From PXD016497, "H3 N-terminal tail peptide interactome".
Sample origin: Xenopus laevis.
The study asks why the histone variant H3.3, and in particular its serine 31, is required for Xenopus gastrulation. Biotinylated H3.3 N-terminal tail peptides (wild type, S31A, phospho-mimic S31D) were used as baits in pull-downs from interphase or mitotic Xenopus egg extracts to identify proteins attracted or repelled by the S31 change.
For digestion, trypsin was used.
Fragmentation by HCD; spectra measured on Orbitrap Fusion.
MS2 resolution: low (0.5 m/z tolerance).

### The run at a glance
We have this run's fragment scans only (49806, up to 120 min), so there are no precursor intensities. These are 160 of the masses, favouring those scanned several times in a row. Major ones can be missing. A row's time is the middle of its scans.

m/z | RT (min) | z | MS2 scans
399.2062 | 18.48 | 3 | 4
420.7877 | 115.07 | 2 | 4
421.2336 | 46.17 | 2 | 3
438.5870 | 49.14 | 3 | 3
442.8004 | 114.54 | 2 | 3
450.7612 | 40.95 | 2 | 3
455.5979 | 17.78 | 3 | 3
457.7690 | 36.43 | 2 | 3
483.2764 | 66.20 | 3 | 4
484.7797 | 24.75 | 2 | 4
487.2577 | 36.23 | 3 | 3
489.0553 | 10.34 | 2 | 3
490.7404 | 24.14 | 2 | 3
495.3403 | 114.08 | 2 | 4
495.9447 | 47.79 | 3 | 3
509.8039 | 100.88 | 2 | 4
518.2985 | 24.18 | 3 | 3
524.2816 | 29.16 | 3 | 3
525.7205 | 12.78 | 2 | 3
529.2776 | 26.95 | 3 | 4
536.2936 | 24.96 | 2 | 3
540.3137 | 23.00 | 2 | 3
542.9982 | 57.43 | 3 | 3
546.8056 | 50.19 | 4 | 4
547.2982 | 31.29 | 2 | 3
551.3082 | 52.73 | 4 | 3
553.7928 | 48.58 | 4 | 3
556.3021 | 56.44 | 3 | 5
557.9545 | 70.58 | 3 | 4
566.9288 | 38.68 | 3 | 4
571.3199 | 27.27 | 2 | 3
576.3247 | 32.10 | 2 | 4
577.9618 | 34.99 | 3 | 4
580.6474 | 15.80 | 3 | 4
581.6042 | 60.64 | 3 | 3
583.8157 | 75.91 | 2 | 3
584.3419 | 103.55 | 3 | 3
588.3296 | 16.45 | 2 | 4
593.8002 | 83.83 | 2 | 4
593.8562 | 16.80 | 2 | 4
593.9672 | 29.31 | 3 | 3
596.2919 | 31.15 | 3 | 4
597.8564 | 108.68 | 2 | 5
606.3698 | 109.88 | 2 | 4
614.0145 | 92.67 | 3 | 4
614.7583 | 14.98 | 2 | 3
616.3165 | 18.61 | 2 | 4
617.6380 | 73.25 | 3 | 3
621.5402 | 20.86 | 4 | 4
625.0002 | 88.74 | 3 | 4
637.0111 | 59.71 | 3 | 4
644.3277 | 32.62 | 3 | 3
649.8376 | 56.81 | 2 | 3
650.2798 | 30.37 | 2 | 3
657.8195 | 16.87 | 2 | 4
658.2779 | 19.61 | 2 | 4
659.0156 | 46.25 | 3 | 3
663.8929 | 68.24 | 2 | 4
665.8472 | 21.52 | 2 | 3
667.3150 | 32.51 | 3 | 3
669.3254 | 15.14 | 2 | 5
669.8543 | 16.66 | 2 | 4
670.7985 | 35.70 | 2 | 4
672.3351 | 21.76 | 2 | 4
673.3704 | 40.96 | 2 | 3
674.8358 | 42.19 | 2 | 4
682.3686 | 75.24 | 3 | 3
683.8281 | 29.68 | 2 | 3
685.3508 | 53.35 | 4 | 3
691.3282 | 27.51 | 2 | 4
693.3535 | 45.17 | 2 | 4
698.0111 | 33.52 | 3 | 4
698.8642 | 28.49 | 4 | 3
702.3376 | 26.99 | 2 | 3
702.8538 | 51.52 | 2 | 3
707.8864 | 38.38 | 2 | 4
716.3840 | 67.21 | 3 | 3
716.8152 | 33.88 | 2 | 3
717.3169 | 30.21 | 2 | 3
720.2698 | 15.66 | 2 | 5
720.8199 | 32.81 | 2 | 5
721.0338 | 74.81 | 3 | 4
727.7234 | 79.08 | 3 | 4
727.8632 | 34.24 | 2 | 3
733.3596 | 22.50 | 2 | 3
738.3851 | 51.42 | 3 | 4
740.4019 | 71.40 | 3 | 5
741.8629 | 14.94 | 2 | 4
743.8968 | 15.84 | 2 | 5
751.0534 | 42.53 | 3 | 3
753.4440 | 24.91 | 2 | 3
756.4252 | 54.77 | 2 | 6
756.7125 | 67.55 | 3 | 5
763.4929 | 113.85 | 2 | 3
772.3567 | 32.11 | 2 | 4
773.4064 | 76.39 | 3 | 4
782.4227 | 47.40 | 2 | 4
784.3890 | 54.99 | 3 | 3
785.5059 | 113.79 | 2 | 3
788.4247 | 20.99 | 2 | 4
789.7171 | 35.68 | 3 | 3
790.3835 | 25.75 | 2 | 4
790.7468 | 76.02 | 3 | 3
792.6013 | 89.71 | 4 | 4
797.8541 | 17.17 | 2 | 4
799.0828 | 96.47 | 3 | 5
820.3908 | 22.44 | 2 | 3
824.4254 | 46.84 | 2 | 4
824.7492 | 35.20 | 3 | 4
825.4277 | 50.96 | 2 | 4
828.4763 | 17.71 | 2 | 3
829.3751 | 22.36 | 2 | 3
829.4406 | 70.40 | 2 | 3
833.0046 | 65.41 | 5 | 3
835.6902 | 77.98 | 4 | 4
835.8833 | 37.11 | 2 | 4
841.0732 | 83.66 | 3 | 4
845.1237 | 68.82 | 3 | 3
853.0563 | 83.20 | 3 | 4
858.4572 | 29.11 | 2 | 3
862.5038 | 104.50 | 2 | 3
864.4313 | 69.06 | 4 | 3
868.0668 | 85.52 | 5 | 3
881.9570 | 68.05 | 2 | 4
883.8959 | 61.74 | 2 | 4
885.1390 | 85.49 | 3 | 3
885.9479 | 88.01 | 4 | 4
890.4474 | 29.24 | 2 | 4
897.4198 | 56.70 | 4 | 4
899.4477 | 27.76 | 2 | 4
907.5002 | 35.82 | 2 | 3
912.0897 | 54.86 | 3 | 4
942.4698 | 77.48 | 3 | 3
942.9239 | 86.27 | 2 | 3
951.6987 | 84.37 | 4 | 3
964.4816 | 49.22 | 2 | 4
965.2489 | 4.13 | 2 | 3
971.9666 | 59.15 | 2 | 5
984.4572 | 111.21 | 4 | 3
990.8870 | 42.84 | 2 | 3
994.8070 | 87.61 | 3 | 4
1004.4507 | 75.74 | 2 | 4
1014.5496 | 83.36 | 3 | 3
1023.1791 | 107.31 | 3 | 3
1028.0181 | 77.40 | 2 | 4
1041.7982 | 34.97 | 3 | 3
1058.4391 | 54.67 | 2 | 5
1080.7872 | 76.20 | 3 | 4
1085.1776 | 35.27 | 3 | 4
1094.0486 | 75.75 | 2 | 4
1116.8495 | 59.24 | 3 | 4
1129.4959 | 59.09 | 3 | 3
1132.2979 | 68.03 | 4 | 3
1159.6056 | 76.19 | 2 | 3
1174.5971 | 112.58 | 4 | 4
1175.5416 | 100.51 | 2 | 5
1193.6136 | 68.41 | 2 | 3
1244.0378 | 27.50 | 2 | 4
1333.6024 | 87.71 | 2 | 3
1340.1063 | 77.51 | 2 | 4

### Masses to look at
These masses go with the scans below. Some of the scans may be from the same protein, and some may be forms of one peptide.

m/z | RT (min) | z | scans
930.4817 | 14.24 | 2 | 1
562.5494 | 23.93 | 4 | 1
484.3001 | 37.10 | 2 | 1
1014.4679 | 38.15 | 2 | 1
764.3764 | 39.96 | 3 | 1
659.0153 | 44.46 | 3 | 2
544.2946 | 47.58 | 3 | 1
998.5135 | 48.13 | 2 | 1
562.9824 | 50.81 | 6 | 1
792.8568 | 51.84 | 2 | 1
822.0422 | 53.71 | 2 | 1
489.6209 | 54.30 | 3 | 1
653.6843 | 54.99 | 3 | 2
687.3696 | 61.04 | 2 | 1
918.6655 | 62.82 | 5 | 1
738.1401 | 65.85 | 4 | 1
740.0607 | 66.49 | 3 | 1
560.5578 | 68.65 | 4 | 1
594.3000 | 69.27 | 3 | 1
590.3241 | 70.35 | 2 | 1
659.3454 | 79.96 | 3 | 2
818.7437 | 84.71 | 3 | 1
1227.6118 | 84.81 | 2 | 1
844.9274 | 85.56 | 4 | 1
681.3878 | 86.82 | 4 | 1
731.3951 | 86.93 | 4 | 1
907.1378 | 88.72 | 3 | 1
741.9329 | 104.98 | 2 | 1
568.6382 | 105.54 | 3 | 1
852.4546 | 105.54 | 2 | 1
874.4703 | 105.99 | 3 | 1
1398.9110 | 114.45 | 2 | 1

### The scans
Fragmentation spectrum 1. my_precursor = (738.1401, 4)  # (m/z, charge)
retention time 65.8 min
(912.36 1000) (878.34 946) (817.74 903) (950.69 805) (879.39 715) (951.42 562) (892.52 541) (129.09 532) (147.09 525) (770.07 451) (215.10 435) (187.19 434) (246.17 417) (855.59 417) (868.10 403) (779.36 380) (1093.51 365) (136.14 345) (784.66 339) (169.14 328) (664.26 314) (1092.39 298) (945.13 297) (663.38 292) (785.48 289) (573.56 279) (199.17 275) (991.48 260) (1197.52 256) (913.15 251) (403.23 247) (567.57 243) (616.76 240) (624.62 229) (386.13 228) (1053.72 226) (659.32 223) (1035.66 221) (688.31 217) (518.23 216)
Fragment matches: y1 +K 147.09; y2 +V 246.17; y8 892.52; y14++ 770.07; y16++ +PV 868.10; y21+++ 784.66; y22+++ +V 817.74; y25+++ +GNL 912.36; b2 +VD 215.10; b4 +GN 386.13; y1-H2O 129.09; b11-NH3 1197.52; a2 187.19; y26+++ or b9 950.69; y18-NH3++ or y18-H2O++ 991.48; Imm-Y 136.14
Proposed sequence: VDGNLVVRPYTPVSSDDNKGYVDLVVK picked at isotope +1 90%

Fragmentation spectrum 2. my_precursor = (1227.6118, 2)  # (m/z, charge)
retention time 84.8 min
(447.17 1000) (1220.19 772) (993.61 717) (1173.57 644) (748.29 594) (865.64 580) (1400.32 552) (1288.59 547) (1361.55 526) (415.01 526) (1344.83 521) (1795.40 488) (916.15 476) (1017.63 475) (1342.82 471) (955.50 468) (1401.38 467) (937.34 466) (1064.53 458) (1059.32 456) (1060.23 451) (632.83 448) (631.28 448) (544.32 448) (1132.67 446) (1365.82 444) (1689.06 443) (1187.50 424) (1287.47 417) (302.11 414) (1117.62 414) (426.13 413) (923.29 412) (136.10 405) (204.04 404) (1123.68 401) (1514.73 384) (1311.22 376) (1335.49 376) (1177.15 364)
Fragment matches: y4 447.17; y6 +AI 631.28; y11 1059.32; y12 +N 1173.57; y13 +N 1287.47; y14 +L 1400.32; b4 415.01; Imm-Y 136.10; y14 isotope 1401.38
Proposed sequence: LTEAFVTEYLNNGNAADAINSVK 90%

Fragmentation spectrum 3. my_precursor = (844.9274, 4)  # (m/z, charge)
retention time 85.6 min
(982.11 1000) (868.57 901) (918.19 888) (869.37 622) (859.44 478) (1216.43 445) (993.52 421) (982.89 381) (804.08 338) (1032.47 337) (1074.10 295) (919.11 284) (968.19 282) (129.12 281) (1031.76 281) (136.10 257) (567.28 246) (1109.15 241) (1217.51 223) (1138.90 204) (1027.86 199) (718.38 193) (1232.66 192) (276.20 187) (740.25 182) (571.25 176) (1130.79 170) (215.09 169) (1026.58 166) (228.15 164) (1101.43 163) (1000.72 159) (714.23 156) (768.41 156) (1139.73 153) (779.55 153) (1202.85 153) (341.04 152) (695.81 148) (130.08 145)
Fragment matches: y7 859.44; y9 +EI 1101.43; y10 +D 1216.43; b10 993.52; b15++ 768.41; b16++ +A 804.08; b17++ +E 868.57; b18++ +V 918.19; b19++ +Q 982.11; b20++ +V 1031.76; b22++ +VD 1138.90; a1 or y1-H2O 129.12; Imm-Y 136.10; y10 isotope 1217.51
Proposed sequence: RGLPQLGTLGAGNHYAEVQVVDEIYDEYAAK 90%

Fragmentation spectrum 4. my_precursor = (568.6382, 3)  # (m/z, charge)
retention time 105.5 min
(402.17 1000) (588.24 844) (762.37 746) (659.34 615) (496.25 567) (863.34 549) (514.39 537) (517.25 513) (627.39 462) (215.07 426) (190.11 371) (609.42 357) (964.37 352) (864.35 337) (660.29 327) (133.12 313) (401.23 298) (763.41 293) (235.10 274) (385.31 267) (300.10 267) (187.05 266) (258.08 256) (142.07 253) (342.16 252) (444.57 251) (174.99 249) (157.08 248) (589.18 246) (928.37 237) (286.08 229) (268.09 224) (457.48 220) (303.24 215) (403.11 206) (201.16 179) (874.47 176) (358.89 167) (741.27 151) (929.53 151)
Fragment matches: y1 +R 174.99; y2 +Q 303.24; y3 +V 402.17; y4 +D 517.25; y5 +A 588.24; y6 +A 659.34; y7 +C 762.37; y8 +T 863.34; y9 +T 964.37; b2 +LT 215.07; b6 627.39; y1-H2O 157.08; b3-H2O 268.09; b5-H2O 496.25; a2 187.05; a3 or b5++ 258.08; b3 or y2-NH3 286.08; b10-H2O++ or b5 514.39; y3 isotope 403.11; y5 isotope 589.18; y6 isotope 660.29; y7 isotope 763.41; y8 isotope 864.35
Proposed sequence: LTAIDILTTCAADVQR 99%

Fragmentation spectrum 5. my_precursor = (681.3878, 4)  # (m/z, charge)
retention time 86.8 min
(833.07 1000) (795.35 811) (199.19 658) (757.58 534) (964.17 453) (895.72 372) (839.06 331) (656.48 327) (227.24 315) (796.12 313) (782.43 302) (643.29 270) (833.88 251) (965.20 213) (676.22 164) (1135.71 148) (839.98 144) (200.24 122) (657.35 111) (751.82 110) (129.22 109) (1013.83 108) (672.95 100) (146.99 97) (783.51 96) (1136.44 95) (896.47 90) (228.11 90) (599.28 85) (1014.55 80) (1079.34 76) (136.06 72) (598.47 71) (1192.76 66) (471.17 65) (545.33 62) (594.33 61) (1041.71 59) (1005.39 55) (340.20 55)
Fragment matches: y5 545.33; y11++ 599.28; y12++ +D 656.48; y14++ +HD 782.43; y15++ +L 839.06; y16++ +L 895.72; y17++ +H 964.17; y17+++ 643.29; y18++ +V 1013.83; y18+++ 676.22; y20++ +DE 1135.71; y20+++ 757.58; y21+++ +L 795.35; b2 +LI 227.24; b3 +I 340.20; y18-NH3++ 1005.39; a2 199.19; y22+++ or b14-H2O++ 833.07
Proposed sequence: LIILDEVHLLHDDRGPVLESLVAR 90%

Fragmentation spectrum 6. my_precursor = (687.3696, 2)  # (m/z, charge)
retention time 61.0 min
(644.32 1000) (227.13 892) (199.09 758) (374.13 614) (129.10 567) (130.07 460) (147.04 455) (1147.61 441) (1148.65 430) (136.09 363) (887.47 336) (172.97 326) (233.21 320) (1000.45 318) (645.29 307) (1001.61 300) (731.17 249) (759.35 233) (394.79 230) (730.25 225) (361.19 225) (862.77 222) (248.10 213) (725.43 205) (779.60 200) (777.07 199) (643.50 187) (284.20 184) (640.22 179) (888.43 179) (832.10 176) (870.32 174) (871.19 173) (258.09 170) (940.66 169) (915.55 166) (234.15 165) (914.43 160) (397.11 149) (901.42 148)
Fragment matches: y1 +K 147.04; y2 +T 248.10; y3 +L 361.19; y6 +PSV 644.32; y7 +D 759.35; y8 +Q 887.47; y9 +L 1000.45; y10 +F 1147.61; b2 +PE 227.13; b3 +F 374.13; b6 +LQD 730.25; b8 +PS 914.43; y1-H2O 129.10; y8-NH3 870.32; a2 199.09; y6 isotope 645.29; y8 isotope 888.43
Proposed sequence: PEFLQDPSVLTK 99%

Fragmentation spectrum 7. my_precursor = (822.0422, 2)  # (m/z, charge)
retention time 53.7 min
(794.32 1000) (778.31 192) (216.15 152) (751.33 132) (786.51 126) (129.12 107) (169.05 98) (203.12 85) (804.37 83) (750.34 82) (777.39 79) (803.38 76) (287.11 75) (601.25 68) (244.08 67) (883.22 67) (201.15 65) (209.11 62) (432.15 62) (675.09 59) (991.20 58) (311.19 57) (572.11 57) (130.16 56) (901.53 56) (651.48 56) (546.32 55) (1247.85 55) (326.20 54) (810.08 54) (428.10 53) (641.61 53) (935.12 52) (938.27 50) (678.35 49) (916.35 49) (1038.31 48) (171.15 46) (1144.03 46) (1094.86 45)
Fragment matches: none
Proposed sequence: not identified

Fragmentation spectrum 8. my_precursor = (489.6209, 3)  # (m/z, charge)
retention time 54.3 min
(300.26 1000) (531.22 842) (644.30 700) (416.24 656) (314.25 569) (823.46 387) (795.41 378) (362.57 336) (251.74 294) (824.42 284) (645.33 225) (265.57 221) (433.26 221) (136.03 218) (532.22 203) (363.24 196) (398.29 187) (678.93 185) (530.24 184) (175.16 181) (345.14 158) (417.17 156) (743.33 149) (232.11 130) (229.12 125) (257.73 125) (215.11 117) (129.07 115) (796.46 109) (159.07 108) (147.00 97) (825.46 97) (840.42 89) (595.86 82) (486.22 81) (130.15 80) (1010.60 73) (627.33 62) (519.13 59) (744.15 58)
Fragment matches: y1 +R 175.16; y2 +G 232.11; y3 +L 345.14; y4 +A 416.24; y5 +D 531.22; y6 +L 644.30; y7 +V 743.33; y8 +P 840.42; y11++ +RPP 595.86; b3 +LYR 433.26; b4 +P 530.24; b4++ 265.57; b5 +P 627.33; b5++ 314.25; b6++ +P 362.57; b7 +V 823.46; y2-NH3 215.11; y4-H2O 398.29; Imm-Y 136.03; y4 isotope 417.17; y5 isotope 532.22; y6 isotope 645.33; y7 isotope 744.15
Proposed sequence: LYRPPPVLDALGR 99%

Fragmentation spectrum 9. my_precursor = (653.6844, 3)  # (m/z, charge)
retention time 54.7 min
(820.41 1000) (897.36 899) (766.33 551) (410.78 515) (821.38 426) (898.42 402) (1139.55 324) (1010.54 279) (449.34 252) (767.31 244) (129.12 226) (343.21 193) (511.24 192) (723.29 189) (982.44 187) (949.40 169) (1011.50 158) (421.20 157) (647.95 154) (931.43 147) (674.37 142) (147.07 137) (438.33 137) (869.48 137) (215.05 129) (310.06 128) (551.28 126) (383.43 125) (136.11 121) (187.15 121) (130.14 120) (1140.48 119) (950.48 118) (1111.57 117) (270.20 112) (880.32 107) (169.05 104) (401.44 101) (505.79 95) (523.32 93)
Fragment matches: y1 +K 147.07; y2 +Y 310.06; y3 +Q 438.33; y4 +L 551.28; y6 +AT 723.29; y7 +P 820.41; y7++ 410.78; y8 +E 949.40; b7 766.33; b8 +M 897.36; b8++ 449.34; b9 +I 1010.54; b9++ 505.79; b10 +E 1139.55; y1-H2O 129.12; y3-NH3 421.20; y8-H2O 931.43; p-H2O+++ 647.95; Imm-Y 136.11; b7 isotope 767.31; y7 isotope 821.38; b8 isotope 898.42; y8 isotope 950.48; b9 isotope 1011.50; b10 isotope 1140.48
Proposed sequence: VNGRPLEMIEPATLQYK 99%

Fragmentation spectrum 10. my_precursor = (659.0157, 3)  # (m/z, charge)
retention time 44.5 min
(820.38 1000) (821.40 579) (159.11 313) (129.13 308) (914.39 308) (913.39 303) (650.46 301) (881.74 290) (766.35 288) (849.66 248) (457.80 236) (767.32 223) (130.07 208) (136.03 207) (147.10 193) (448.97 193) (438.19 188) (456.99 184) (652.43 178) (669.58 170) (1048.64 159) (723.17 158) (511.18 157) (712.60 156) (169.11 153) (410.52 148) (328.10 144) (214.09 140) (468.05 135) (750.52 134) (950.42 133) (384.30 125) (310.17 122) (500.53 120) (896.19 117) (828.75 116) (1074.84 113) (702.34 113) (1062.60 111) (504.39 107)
Against scan 9, the neutral mass is about 15.99 Da heavier. Recurring here: scan 9's b7, y1, y2, y3 and y7. Moved by the same mass: that scan's b8 to 913.39.
Fragment matches: y1 +K 147.10; y2 +Y 310.17; y3 +Q 438.19; y5 +TL 652.43; y7 +PA 820.38; y9 +IE 1062.60; y11++ +EM[Oxidation] 669.58; y15++ 881.74; b2 +VN 214.09; b7 766.35; b8 +M[Oxidation] 913.39; y1-H2O 129.13; Imm-Y 136.03; y7 isotope 821.40
Proposed sequence: VNGRPLEM[Oxidation]IEPATLQYK 99%

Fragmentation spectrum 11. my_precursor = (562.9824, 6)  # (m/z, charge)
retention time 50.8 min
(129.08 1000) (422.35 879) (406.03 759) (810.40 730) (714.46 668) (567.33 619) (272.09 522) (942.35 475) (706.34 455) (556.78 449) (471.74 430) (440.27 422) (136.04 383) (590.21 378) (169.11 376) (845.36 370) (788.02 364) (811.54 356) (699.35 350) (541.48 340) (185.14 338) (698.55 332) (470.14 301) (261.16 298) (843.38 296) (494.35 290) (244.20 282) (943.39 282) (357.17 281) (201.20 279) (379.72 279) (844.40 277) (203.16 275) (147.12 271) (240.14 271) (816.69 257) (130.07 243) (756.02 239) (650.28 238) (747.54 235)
Fragment matches: y1 +K 147.12; y2 +P 244.20; y3 +L 357.17; y7 810.40; y15+++ 567.33; b6 706.34; b7 +H 843.38; b7++ 422.35; b8 +V 942.35; b8++ 471.74; y1-H2O 129.08; Imm-Y 136.04; y7 isotope 811.54; b8 isotope 943.39
Proposed sequence: KGYEEVHVPALKPKPFASDEQLVPVEKLPK 90%

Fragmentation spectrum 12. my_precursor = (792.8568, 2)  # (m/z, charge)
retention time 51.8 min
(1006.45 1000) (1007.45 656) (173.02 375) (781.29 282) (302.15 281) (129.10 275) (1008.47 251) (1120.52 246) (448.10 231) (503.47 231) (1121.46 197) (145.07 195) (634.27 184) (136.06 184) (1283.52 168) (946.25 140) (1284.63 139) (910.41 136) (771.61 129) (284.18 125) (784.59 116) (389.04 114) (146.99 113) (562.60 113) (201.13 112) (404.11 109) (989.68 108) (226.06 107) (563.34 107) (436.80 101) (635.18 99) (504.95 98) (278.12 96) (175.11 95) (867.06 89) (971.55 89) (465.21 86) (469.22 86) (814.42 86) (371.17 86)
Fragment matches: y1 +R 175.11; y3 +WS 448.10; y4 +D 563.34; y5 +A 634.27; y6 +F 781.29; y8 +PQ 1006.45; y9 +N 1120.52; y10 +Y 1283.52; b2 +TA 173.02; b3 +E 302.15; b4 +Y 465.21; b3-H2O 284.18; a2 145.07; Imm-Y 136.06; y5 isotope 635.18; y8 isotope 1007.45; y9 isotope 1121.46; y10 isotope 1284.63
Proposed sequence: TAEYNPQFADWSR 99%

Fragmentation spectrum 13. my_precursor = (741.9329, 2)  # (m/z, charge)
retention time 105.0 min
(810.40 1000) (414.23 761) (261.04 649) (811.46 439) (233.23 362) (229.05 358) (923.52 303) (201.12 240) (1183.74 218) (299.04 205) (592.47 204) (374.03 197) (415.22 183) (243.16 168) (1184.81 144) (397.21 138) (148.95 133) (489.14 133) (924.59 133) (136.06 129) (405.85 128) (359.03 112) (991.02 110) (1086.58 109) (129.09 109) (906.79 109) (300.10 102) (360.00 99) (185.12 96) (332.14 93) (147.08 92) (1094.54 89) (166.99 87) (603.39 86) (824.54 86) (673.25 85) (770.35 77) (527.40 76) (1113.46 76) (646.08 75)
Fragment matches: y1 +K 147.08; y4 +PGL 414.23; y5 +I 527.40; y8 +PSV 810.40; y8++ 405.85; y9 +L 923.52; y10 +Y 1086.58; y11 +P 1183.74; y11++ 592.47; b2 +DL 229.05; b6 673.25; b7 +P 770.35; y1-H2O 129.09; y2-NH3 243.16; a2 201.12; b4 or y4-NH3 397.21; Imm-Y 136.06; y4 isotope 415.22; y8 isotope 811.46; y9 isotope 924.59; y11 isotope 1184.81
Proposed sequence: DLAPYLPSVIPGLK 99%

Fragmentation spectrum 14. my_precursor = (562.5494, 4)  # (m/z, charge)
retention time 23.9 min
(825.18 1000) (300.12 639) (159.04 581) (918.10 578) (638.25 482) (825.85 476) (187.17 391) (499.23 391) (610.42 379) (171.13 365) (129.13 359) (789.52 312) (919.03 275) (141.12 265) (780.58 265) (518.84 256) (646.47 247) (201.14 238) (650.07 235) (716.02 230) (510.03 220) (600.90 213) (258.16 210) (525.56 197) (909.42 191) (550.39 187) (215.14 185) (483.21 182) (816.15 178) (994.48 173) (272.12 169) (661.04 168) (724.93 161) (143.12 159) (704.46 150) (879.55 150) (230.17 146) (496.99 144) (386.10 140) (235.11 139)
Fragment matches: y5 638.25; y7 +KL 879.55; y8 +D 994.48; y10++ +PK 610.42; y11++ +T 661.04; y12++ +Q 724.93; y13++ +E 789.52; y14++ +A 825.18; y14+++ 550.39; y15++ +W 918.10; y16+++ +L 650.07; b2 +LG 171.13; b3 +E 300.12; y1-H2O 129.13; y2-NH3 258.16; y3-H2O 386.10; y12-H2O++ 716.02; y13-H2O++ 780.58; y14-H2O++ 816.15; a2 143.12; a3 272.12; Imm-W 159.04
Proposed sequence: LGELWAEQTPKDKLPHEQK 99%

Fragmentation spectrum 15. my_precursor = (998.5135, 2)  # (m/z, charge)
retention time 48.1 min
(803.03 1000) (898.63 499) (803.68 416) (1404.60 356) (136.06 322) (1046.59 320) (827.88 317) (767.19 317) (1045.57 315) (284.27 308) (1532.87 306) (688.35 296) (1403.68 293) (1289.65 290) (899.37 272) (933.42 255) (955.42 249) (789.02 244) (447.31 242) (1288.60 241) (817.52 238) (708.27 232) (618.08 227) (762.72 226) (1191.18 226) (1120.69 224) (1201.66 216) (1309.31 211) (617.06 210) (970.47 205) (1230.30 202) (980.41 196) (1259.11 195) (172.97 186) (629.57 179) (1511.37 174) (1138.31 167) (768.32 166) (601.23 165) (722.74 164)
Fragment matches: y7 688.35; y8 +E 817.52; y10 +DI 1045.57; y12 +GV 1201.66; y12++ 601.23; y13 +S 1288.60; y14 +D 1403.68; y17++ +TYK 898.63; y18++ +L 955.42; b6 708.27; b3-H2O 284.27; b4-H2O 447.31; b9-H2O 933.42; a2 172.97; Imm-Y 136.06
Proposed sequence: SLTYKDSGVDIEAGNSLVK 99%

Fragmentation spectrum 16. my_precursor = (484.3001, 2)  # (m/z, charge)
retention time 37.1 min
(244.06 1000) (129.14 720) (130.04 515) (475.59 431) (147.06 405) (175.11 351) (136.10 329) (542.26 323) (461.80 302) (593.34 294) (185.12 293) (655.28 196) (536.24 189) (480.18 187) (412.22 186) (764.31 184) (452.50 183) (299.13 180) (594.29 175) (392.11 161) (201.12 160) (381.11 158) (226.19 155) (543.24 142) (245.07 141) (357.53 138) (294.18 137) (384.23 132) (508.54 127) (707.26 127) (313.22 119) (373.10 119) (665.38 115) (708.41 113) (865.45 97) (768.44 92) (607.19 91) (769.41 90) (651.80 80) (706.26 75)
Fragment matches: y1 +K 147.06; y2 +P 244.06; y5 +ANI 542.26; y6 +I 655.28; y7 +L 768.44; b3 +QAL 313.22; y1-H2O 129.14; y2-H2O 226.19; b5-NH3 480.18; b6-H2O 593.34; b7-H2O 706.26; b7-NH3 707.26; p-H2O++ 475.59; y5 isotope 543.24
Proposed sequence: QALIANIPK 99%

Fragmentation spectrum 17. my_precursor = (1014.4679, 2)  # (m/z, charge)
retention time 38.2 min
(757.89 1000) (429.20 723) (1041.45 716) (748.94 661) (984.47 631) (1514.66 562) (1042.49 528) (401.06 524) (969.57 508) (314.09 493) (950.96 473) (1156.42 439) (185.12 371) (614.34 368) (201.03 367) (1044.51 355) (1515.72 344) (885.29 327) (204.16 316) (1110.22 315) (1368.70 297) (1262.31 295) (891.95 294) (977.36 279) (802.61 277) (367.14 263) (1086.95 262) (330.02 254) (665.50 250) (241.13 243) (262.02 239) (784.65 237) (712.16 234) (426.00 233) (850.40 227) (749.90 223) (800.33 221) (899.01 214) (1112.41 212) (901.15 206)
Fragment matches: y4 429.20; y6 +GQ 614.34; y8 +AD 800.33; y10 +PS 984.47; y11 +G 1041.45; y12 +D 1156.42; y15 +PNF 1514.66; y15++ 757.89; b2 +LA 185.12; b3 +E 314.09; b10 1044.51; y11 isotope 1042.49; y15 isotope 1515.72
Proposed sequence: LAEEAPNFDGPSADGQPGQK 90%

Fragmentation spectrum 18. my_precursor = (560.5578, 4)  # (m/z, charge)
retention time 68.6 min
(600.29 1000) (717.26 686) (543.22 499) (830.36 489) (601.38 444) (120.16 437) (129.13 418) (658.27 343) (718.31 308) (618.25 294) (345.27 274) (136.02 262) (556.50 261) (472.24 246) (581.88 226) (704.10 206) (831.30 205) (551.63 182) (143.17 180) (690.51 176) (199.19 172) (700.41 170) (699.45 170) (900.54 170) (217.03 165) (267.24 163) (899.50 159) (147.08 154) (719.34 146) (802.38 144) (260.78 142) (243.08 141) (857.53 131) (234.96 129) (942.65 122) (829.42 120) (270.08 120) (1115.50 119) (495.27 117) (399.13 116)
Fragment matches: y1 +K 147.08; y5 600.29; y6 +V 699.45; y8 +SL 899.50; y10 +SE 1115.50; b4++ 217.03; b6 +DA 618.25; b7 +V 717.26; b8 +L 830.36; y1-H2O 129.13; a8 or y14-H2O++ 802.38; Imm-F 120.16; y5 isotope 601.38; b7 isotope 718.31; b8 isotope 831.30
Proposed sequence: STSRDAVLFFSESLVPTVRK 99%

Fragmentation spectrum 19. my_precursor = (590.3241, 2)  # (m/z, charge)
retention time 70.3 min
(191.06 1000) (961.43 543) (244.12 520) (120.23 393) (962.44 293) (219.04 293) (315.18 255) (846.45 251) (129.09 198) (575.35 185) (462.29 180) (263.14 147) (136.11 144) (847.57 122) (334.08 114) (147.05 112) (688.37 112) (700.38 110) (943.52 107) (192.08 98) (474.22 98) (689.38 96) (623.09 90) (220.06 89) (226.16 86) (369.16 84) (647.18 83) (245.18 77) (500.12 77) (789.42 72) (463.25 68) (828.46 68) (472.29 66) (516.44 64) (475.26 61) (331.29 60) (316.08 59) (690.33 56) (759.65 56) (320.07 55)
Fragment matches: y1 +K 147.05; y2 +P 244.12; y3 +A 315.18; y4 +F 462.29; y5 +L 575.35; y6 +I 688.37; y7 +T 789.42; y8 +G 846.45; y9 +D 961.43; b2 +AF 219.04; b3 +D 334.08; y1-H2O 129.09; y2-H2O 226.16; y8-H2O 828.46; y9-H2O 943.52; y9-H2O++ 472.29; b5-H2O 474.22; b7-H2O 700.38; a2 191.06; Imm-F 120.23; y4 isotope 463.25; y8 isotope 847.57; y9 isotope 962.44
Proposed sequence: AFDGTILFAPK 99%

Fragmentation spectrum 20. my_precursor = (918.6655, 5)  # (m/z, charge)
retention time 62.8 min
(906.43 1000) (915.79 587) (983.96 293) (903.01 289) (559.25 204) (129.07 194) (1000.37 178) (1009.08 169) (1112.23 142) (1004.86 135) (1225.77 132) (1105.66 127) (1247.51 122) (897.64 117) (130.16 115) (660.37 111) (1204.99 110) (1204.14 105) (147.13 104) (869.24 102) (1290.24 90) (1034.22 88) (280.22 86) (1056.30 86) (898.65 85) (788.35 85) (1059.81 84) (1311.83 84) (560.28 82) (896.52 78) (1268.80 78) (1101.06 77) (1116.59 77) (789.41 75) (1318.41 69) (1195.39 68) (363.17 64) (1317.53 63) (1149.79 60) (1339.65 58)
Fragment matches: none
Proposed sequence: no confident match

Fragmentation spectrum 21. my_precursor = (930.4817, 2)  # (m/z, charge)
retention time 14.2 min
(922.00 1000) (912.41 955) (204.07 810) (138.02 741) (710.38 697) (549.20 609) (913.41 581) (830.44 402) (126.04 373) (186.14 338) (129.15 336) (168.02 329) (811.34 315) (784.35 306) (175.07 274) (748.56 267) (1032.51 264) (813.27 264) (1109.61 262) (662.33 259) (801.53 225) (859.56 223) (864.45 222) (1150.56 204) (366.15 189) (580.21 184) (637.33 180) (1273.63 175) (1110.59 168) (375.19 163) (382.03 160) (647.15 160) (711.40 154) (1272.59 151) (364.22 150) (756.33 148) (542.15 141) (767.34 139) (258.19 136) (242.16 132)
Fragment matches: y1 +R 175.07; y7 710.38; y8 +T 811.34; y11 +LGK 1109.61; y12 +Y 1272.59; y12++ 637.33; y16++ 830.44; b3 +TVG 258.19; b8 864.45; b11 +GKT 1150.56; b10-NH3 1032.51; y7 isotope 711.40; y11 isotope 1110.59
Proposed sequence: TVGNSEYLGKTPGPGVQR 90%

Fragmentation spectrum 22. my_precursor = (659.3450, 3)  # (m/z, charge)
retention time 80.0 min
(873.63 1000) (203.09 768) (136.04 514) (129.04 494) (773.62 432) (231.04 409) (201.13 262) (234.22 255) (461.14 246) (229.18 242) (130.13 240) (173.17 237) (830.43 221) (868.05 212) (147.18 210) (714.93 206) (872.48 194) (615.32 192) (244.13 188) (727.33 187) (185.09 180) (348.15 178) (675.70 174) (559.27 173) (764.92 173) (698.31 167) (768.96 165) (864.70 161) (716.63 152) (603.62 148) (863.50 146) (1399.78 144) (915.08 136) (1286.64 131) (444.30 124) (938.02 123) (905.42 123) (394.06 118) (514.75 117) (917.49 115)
Fragment matches: y1 +K 147.18; y2 +S 234.22; y3 +N 348.15; y4 +I 461.14; y13++ 773.62; y14++ +I 830.43; y15++ +S 873.63; y16++ +E 938.02; b2 +TE 231.04; y1-H2O 129.04; y4-NH3 444.30; y5-NH3 559.27; y15-H2O++ 864.70; a2 203.09
Proposed sequence: TESIDLLTRELEDINSK 99%

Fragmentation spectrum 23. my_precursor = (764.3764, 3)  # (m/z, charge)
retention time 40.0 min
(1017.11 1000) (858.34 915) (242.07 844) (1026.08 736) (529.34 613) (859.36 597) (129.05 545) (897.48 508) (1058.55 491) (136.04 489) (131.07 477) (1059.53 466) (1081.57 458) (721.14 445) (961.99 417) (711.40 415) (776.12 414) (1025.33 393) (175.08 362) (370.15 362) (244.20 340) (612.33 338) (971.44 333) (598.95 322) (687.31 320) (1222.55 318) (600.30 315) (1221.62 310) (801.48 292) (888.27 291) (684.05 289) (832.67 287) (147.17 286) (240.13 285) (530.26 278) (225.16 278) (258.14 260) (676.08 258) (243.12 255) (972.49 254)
Fragment matches: y1 +R 175.08; y4 +PKE 529.34; y5 +A 600.30; y6 +S 687.31; y7 +N 801.48; y8 +G 858.34; y9 +L 971.44; y10 +S 1058.55; y11 +Y 1221.62; y12++ +E 676.08; y13++ +A 711.40; y14++ +E 776.12; y15++ +L 832.67; y18++ +QEE 1025.33; y18+++ 684.05; b2 +IQ 242.07; b3 +Q 370.15; b2-NH3 225.16; y16-H2O++ or y16-NH3++ 888.27; Imm-Y 136.04; y4 isotope 530.26; y8 isotope 859.36; y9 isotope 972.49
Proposed sequence: IQQEELEAEYSLGNSAPKER 99%

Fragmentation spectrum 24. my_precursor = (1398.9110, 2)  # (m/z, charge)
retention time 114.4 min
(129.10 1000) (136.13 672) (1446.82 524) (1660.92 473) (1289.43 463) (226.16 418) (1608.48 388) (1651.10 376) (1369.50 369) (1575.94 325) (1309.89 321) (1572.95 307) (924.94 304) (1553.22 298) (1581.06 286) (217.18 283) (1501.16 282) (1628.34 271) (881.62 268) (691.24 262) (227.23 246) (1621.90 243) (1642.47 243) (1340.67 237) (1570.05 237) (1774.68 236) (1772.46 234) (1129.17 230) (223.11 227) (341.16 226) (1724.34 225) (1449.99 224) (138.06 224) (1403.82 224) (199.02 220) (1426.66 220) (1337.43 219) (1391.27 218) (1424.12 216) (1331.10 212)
Fragment matches: none
Proposed sequence: no confident match

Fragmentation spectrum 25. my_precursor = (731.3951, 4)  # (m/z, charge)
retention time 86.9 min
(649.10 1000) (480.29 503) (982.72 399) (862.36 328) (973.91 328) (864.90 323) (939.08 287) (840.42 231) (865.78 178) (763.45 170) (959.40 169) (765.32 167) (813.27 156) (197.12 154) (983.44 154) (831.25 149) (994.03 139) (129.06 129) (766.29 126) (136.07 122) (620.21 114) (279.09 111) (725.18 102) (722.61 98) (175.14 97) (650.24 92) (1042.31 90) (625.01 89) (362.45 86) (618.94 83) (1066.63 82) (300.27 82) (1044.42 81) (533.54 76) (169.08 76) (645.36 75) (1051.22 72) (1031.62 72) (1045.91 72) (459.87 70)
Fragment matches: y1 +R 175.14; y6 765.32; y7 +P 862.36; y8 +P 959.40; y8++ 480.29; y17+++ 625.01; y18++ +D 994.03; b13++ 725.18; b15++ +VI 831.25; b17++ +SE 939.08; b18++ +S 982.72; b8-H2O++ 459.87; b18-H2O++ or b18-NH3++ 973.91; Imm-Y 136.07
Proposed sequence: LYRPPPVLDALGRVISESPPDQFEAR 90%

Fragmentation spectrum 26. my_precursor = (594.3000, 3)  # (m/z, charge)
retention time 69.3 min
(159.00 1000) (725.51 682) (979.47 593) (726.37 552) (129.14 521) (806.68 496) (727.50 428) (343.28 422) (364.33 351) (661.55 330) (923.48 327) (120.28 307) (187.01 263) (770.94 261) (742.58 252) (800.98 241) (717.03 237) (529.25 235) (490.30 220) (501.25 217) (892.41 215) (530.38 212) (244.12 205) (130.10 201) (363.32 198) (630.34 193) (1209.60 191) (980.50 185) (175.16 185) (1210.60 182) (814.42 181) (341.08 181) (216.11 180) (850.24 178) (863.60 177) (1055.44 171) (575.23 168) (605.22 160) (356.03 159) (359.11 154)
Fragment matches: y1 +R 175.16; y7 892.41; y8 +S 979.47; y8++ 490.30; y11++ +NDI 661.55; y12++ +E 725.51; y12-H2O++ 717.03; Imm-F 120.28; Imm-W 159.00; y8 isotope 980.50
Proposed sequence: SGWENDISSFKEIIR 90%

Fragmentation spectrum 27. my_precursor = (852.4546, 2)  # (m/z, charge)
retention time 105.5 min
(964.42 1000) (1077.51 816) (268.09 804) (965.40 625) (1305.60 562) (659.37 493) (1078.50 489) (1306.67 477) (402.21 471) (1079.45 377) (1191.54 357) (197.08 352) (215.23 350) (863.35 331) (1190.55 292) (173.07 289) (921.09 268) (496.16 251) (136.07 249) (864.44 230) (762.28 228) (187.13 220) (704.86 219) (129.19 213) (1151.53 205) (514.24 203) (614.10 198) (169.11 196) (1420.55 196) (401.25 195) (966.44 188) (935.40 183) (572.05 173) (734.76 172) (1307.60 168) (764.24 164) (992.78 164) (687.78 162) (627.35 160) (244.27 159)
Same neutral mass as scan 4, at another charge and at about the same time. Shared peaks include that scan's b2, b6, y3, y6, y7, y8 and y9.
Fragment matches: y3 +VQR 402.21; y6 +AAD 659.37; y7 +C 762.28; y8 +T 863.35; y9 +T 964.42; y10 +L 1077.51; y11 +I 1190.55; y12 +D 1305.60; b2 +LT 215.23; b5 +AID 514.24; b6 +I 627.35; b2-H2O 197.08; b3-H2O 268.09; b5-H2O 496.16; a2 187.13; y8 isotope 864.44; y9 isotope 965.40; y10 isotope 1078.50; y12 isotope 1306.67
Proposed sequence: LTAIDILTTCAADVQR 99%

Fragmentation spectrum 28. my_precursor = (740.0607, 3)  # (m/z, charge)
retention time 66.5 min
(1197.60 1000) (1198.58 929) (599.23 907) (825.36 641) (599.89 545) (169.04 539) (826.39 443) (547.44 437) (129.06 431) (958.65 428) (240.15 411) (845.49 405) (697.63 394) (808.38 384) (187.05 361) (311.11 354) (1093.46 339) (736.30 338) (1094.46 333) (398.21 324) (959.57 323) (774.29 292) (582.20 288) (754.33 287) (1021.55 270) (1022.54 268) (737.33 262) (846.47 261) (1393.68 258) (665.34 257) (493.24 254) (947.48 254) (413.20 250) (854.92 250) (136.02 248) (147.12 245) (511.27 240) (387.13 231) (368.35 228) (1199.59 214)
Fragment matches: y1 +K 147.12; y4 +DRE 547.44; y6 +QV 774.29; y7 +A 845.49; y8 +L 958.65; y11 +PAA 1197.60; y11++ 599.23; y13 +PV 1393.68; y13++ 697.63; y17++ 854.92; b2 +[Acetyl]-MH 311.11; b3 +S 398.21; b5 +LA 582.20; b7 +TA 754.33; b8 +A 825.36; b8++ 413.20; b10 +PV 1021.55; y1-H2O 129.06; b4-H2O 493.24; b6-H2O 665.34; b7-H2O 736.30; b4 or b10++ 511.27; y7 isotope 846.47; y8 isotope 959.57; y11 isotope 1198.58
Proposed sequence: [Acetyl]-MHSLATAAPVPAALAQVDREK 99%

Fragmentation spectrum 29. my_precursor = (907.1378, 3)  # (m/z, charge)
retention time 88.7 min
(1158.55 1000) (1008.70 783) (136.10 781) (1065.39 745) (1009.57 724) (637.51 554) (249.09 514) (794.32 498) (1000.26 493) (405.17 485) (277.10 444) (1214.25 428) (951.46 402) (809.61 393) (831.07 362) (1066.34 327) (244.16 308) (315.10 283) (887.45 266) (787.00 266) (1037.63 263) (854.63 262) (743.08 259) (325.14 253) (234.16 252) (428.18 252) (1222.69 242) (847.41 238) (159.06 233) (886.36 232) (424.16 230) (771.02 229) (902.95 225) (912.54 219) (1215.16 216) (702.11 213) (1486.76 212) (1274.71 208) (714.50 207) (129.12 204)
Fragment matches: y2 +SK 234.16; y6 702.11; y8 +NA 887.45; y11++ +TRE 637.51; y14++ +SPD 787.00; y17++ +ELS 951.46; y18++ +N 1008.70; y19++ +I 1065.39; y20++ +W 1158.55; b2 +IY 277.10; b3 +Q 405.17; y1-H2O 129.12; a2 249.09; Imm-Y 136.10; Imm-W 159.06
Proposed sequence: IYQWINELSSPDTRENALLELSK 99%

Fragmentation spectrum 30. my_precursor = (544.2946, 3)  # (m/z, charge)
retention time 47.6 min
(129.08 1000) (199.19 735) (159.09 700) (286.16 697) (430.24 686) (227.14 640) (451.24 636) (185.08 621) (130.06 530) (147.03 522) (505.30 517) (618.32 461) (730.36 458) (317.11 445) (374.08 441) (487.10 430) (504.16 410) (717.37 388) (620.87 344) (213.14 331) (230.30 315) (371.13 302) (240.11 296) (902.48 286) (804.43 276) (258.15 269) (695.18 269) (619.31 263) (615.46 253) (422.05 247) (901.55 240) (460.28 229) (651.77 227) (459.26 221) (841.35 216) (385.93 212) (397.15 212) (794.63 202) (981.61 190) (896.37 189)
Against scan 6, this peptide measures about 257.14 Da heavier. Recurring here: that scan's b2, b3, b6 and y1. Shifted by that mass: scan 6's y2 to 505.30 (y4 here), y3 to 618.32 (y5 here), y6 to 901.55 (y8 here).
Fragment matches: y1 +K 147.03; y4 +TKE 505.30; y5 +L 618.32; y6 +V 717.37; y7 +S 804.43; y8 +P 901.55; y8++ 451.24; b2 +PE 227.14; b3 +F 374.08; b4 +L 487.10; b6 +QD 730.36; y1-H2O 129.08; y2-H2O 258.15; b8-H2O 896.37; a2 199.19; a4 459.26
Proposed sequence: PEFLQDPSVLTKEK 99%

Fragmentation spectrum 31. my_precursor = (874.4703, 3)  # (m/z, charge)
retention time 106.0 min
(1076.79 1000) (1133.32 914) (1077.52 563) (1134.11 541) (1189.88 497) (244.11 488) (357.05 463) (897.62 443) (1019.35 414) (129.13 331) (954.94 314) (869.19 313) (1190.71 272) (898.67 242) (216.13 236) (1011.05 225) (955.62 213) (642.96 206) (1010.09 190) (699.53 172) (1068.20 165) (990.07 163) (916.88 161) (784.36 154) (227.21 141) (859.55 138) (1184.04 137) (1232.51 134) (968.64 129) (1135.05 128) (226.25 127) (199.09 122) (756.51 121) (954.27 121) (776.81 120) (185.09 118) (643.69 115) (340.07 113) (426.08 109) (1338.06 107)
Fragment matches: y7 859.55; y11++ 642.96; y12++ +L 699.53; y15++ +PEL 869.19; y16++ +G 897.62; y17++ +N 954.94; y18++ +E 1019.35; y19++ +D 1076.79; y20++ +L 1133.32; y21++ +L 1189.88; b2 +NE 244.11; b3 +L 357.05; y18-H2O++ 1010.09; b2-NH3 227.21; b3-NH3 340.07; a2 216.13
Proposed sequence: NELLDENGPELLPRGDMLLLLTR 90%

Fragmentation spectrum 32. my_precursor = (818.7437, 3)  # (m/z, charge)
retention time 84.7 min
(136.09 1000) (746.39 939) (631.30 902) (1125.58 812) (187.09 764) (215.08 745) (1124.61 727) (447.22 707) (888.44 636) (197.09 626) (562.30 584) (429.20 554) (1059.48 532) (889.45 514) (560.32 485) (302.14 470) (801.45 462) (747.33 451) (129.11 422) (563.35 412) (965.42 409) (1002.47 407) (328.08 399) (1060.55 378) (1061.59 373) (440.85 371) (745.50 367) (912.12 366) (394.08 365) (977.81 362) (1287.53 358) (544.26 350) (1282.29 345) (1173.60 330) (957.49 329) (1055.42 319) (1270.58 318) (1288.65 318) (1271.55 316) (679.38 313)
The same neutral mass as scan 2, in a different charge state and at about the same time. Recurring here: scan 2's y4, y6, y11, y12 and y13.
Fragment matches: y4 447.22; y5 +I 560.32; y6 +A 631.30; y7 +D 746.39; y9 +AA 888.44; y10 +N 1002.47; y11 +G 1059.48; y12 +N 1173.60; y13 +N 1287.53; b2 +LT 215.08; b5 +EAF 562.30; y1-H2O 129.11; b2-H2O 197.09; b5-H2O 544.26; a2 187.09; Imm-Y 136.09; y7 isotope 747.33; y11 isotope 1060.55; y13 isotope 1288.65
Proposed sequence: LTEAFVTEYLNNGNAADAINSVK 99%

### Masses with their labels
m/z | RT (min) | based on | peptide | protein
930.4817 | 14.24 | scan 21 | TVGNSEYLGKTPGPGVQR | NAT1
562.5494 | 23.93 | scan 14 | LGELWAEQTPKDKLPHEQK | High mobility group protein B2 (A0A974DX93)
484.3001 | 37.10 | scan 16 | QALIANIPK | Piwi-like protein 1 (A0A974DSV2)
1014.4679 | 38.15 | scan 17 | LAEEAPNFDGPSADGQPGQK | a variant or close relative of NAT1
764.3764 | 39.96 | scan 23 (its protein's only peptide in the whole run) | IQQEELEAEYSLGNSAPKER | Bystin (A0A974HVV3) (rests on one peptide)
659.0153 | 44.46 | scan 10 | VNGRPLEM[Oxidation]IEPATLQYK | rps16.S
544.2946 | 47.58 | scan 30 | PEFLQDPSVLTKEK | tmpo.L
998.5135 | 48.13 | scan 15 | SLTYKDSGVDIEAGNSLVK | gart.L
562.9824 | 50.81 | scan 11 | KGYEEVHVPALKPKPFASDEQLVPVEKLPK | snrnp200.S
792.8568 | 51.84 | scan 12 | TAEYNPQFADWSR | Piwi-like protein 1 (A0A974DSV2)
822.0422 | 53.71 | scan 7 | unknown | -
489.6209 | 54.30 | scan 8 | LYRPPPVLDALGR | gcn1.L
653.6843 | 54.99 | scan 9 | VNGRPLEMIEPATLQYK | rps16.S
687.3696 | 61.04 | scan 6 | PEFLQDPSVLTK | tmpo.L
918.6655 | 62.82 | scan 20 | unknown | -
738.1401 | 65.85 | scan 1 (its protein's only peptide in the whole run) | VDGNLVVRPYTPVSSDDNKGYVDLVVK picked at isotope +1 | cyb5r3.L (rests on one peptide)
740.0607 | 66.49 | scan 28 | [Acetyl]-MHSLATAAPVPAALAQVDREK | cnot9
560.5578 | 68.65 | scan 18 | STSRDAVLFFSESLVPTVRK | gcn1.L
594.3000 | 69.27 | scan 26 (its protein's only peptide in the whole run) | SGWENDISSFKEIIR | ttc27.L (rests on one peptide)
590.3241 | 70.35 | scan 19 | AFDGTILFAPK | Piwi-like protein 1 (A0A974DSV2)
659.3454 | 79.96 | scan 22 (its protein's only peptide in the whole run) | TESIDLLTRELEDINSK | kif15-b (rests on one peptide)
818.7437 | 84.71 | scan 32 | LTEAFVTEYLNNGNAADAINSVK | NAT1
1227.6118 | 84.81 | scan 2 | LTEAFVTEYLNNGNAADAINSVK | NAT1
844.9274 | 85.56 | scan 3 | RGLPQLGTLGAGNHYAEVQVVDEIYDEYAAK | rtcb.L
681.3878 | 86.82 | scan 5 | LIILDEVHLLHDDRGPVLESLVAR | snrnp200.S
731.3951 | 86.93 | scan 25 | LYRPPPVLDALGRVISESPPDQFEAR | gcn1.L
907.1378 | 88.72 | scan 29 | IYQWINELSSPDTRENALLELSK | cnot9
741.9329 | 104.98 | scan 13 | DLAPYLPSVIPGLK | gcn1.L
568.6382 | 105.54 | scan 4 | LTAIDILTTCAADVQR | snrnp200.S
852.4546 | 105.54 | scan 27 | LTAIDILTTCAADVQR | snrnp200.S
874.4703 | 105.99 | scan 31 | NELLDENGPELLPRGDMLLLLTR | a variant or close relative of gcn1.L
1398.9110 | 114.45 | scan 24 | unknown | -

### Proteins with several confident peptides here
- Scans 2, 17, 21 and 32: 3 peptides of Eukaryotic translation initiation factor 4 gamma 2 (NAT1, Q5KTT8) or of its close relatives.
- Scans 4, 5, 11 and 27: 3 peptides of U5 small nuclear ribonucleoprotein 200 kDa helicase (snrnp200.S, A0A1L8GS40). These scans cover residues 439-468, 610-633 and 1570-1585 of its 2135 residues.
- Scans 6 and 30: 2 peptides of Lamina associated protein 2-beta isoform (tmpo.L, O73766). These scans cover residues 2-15 of its 557 residues.
- Scans 8, 13, 18, 25 and 31: 5 peptides of EIF-2-alpha kinase activator GCN1 (gcn1.L, A0A1L8I066) or of its close relatives.
- Scans 12, 16 and 19: 3 peptides of Piwi-like protein 1 (XELAEV_18014073mg, A0A974DSV2). These scans cover residues 176-186, 372-380 and 479-491 of its 872 residues.
- Scans 28 and 29: 2 peptides of CCR4-NOT transcription complex subunit 9 (cnot9, Q6IP65). These scans cover residues 1-44 of its 299 residues.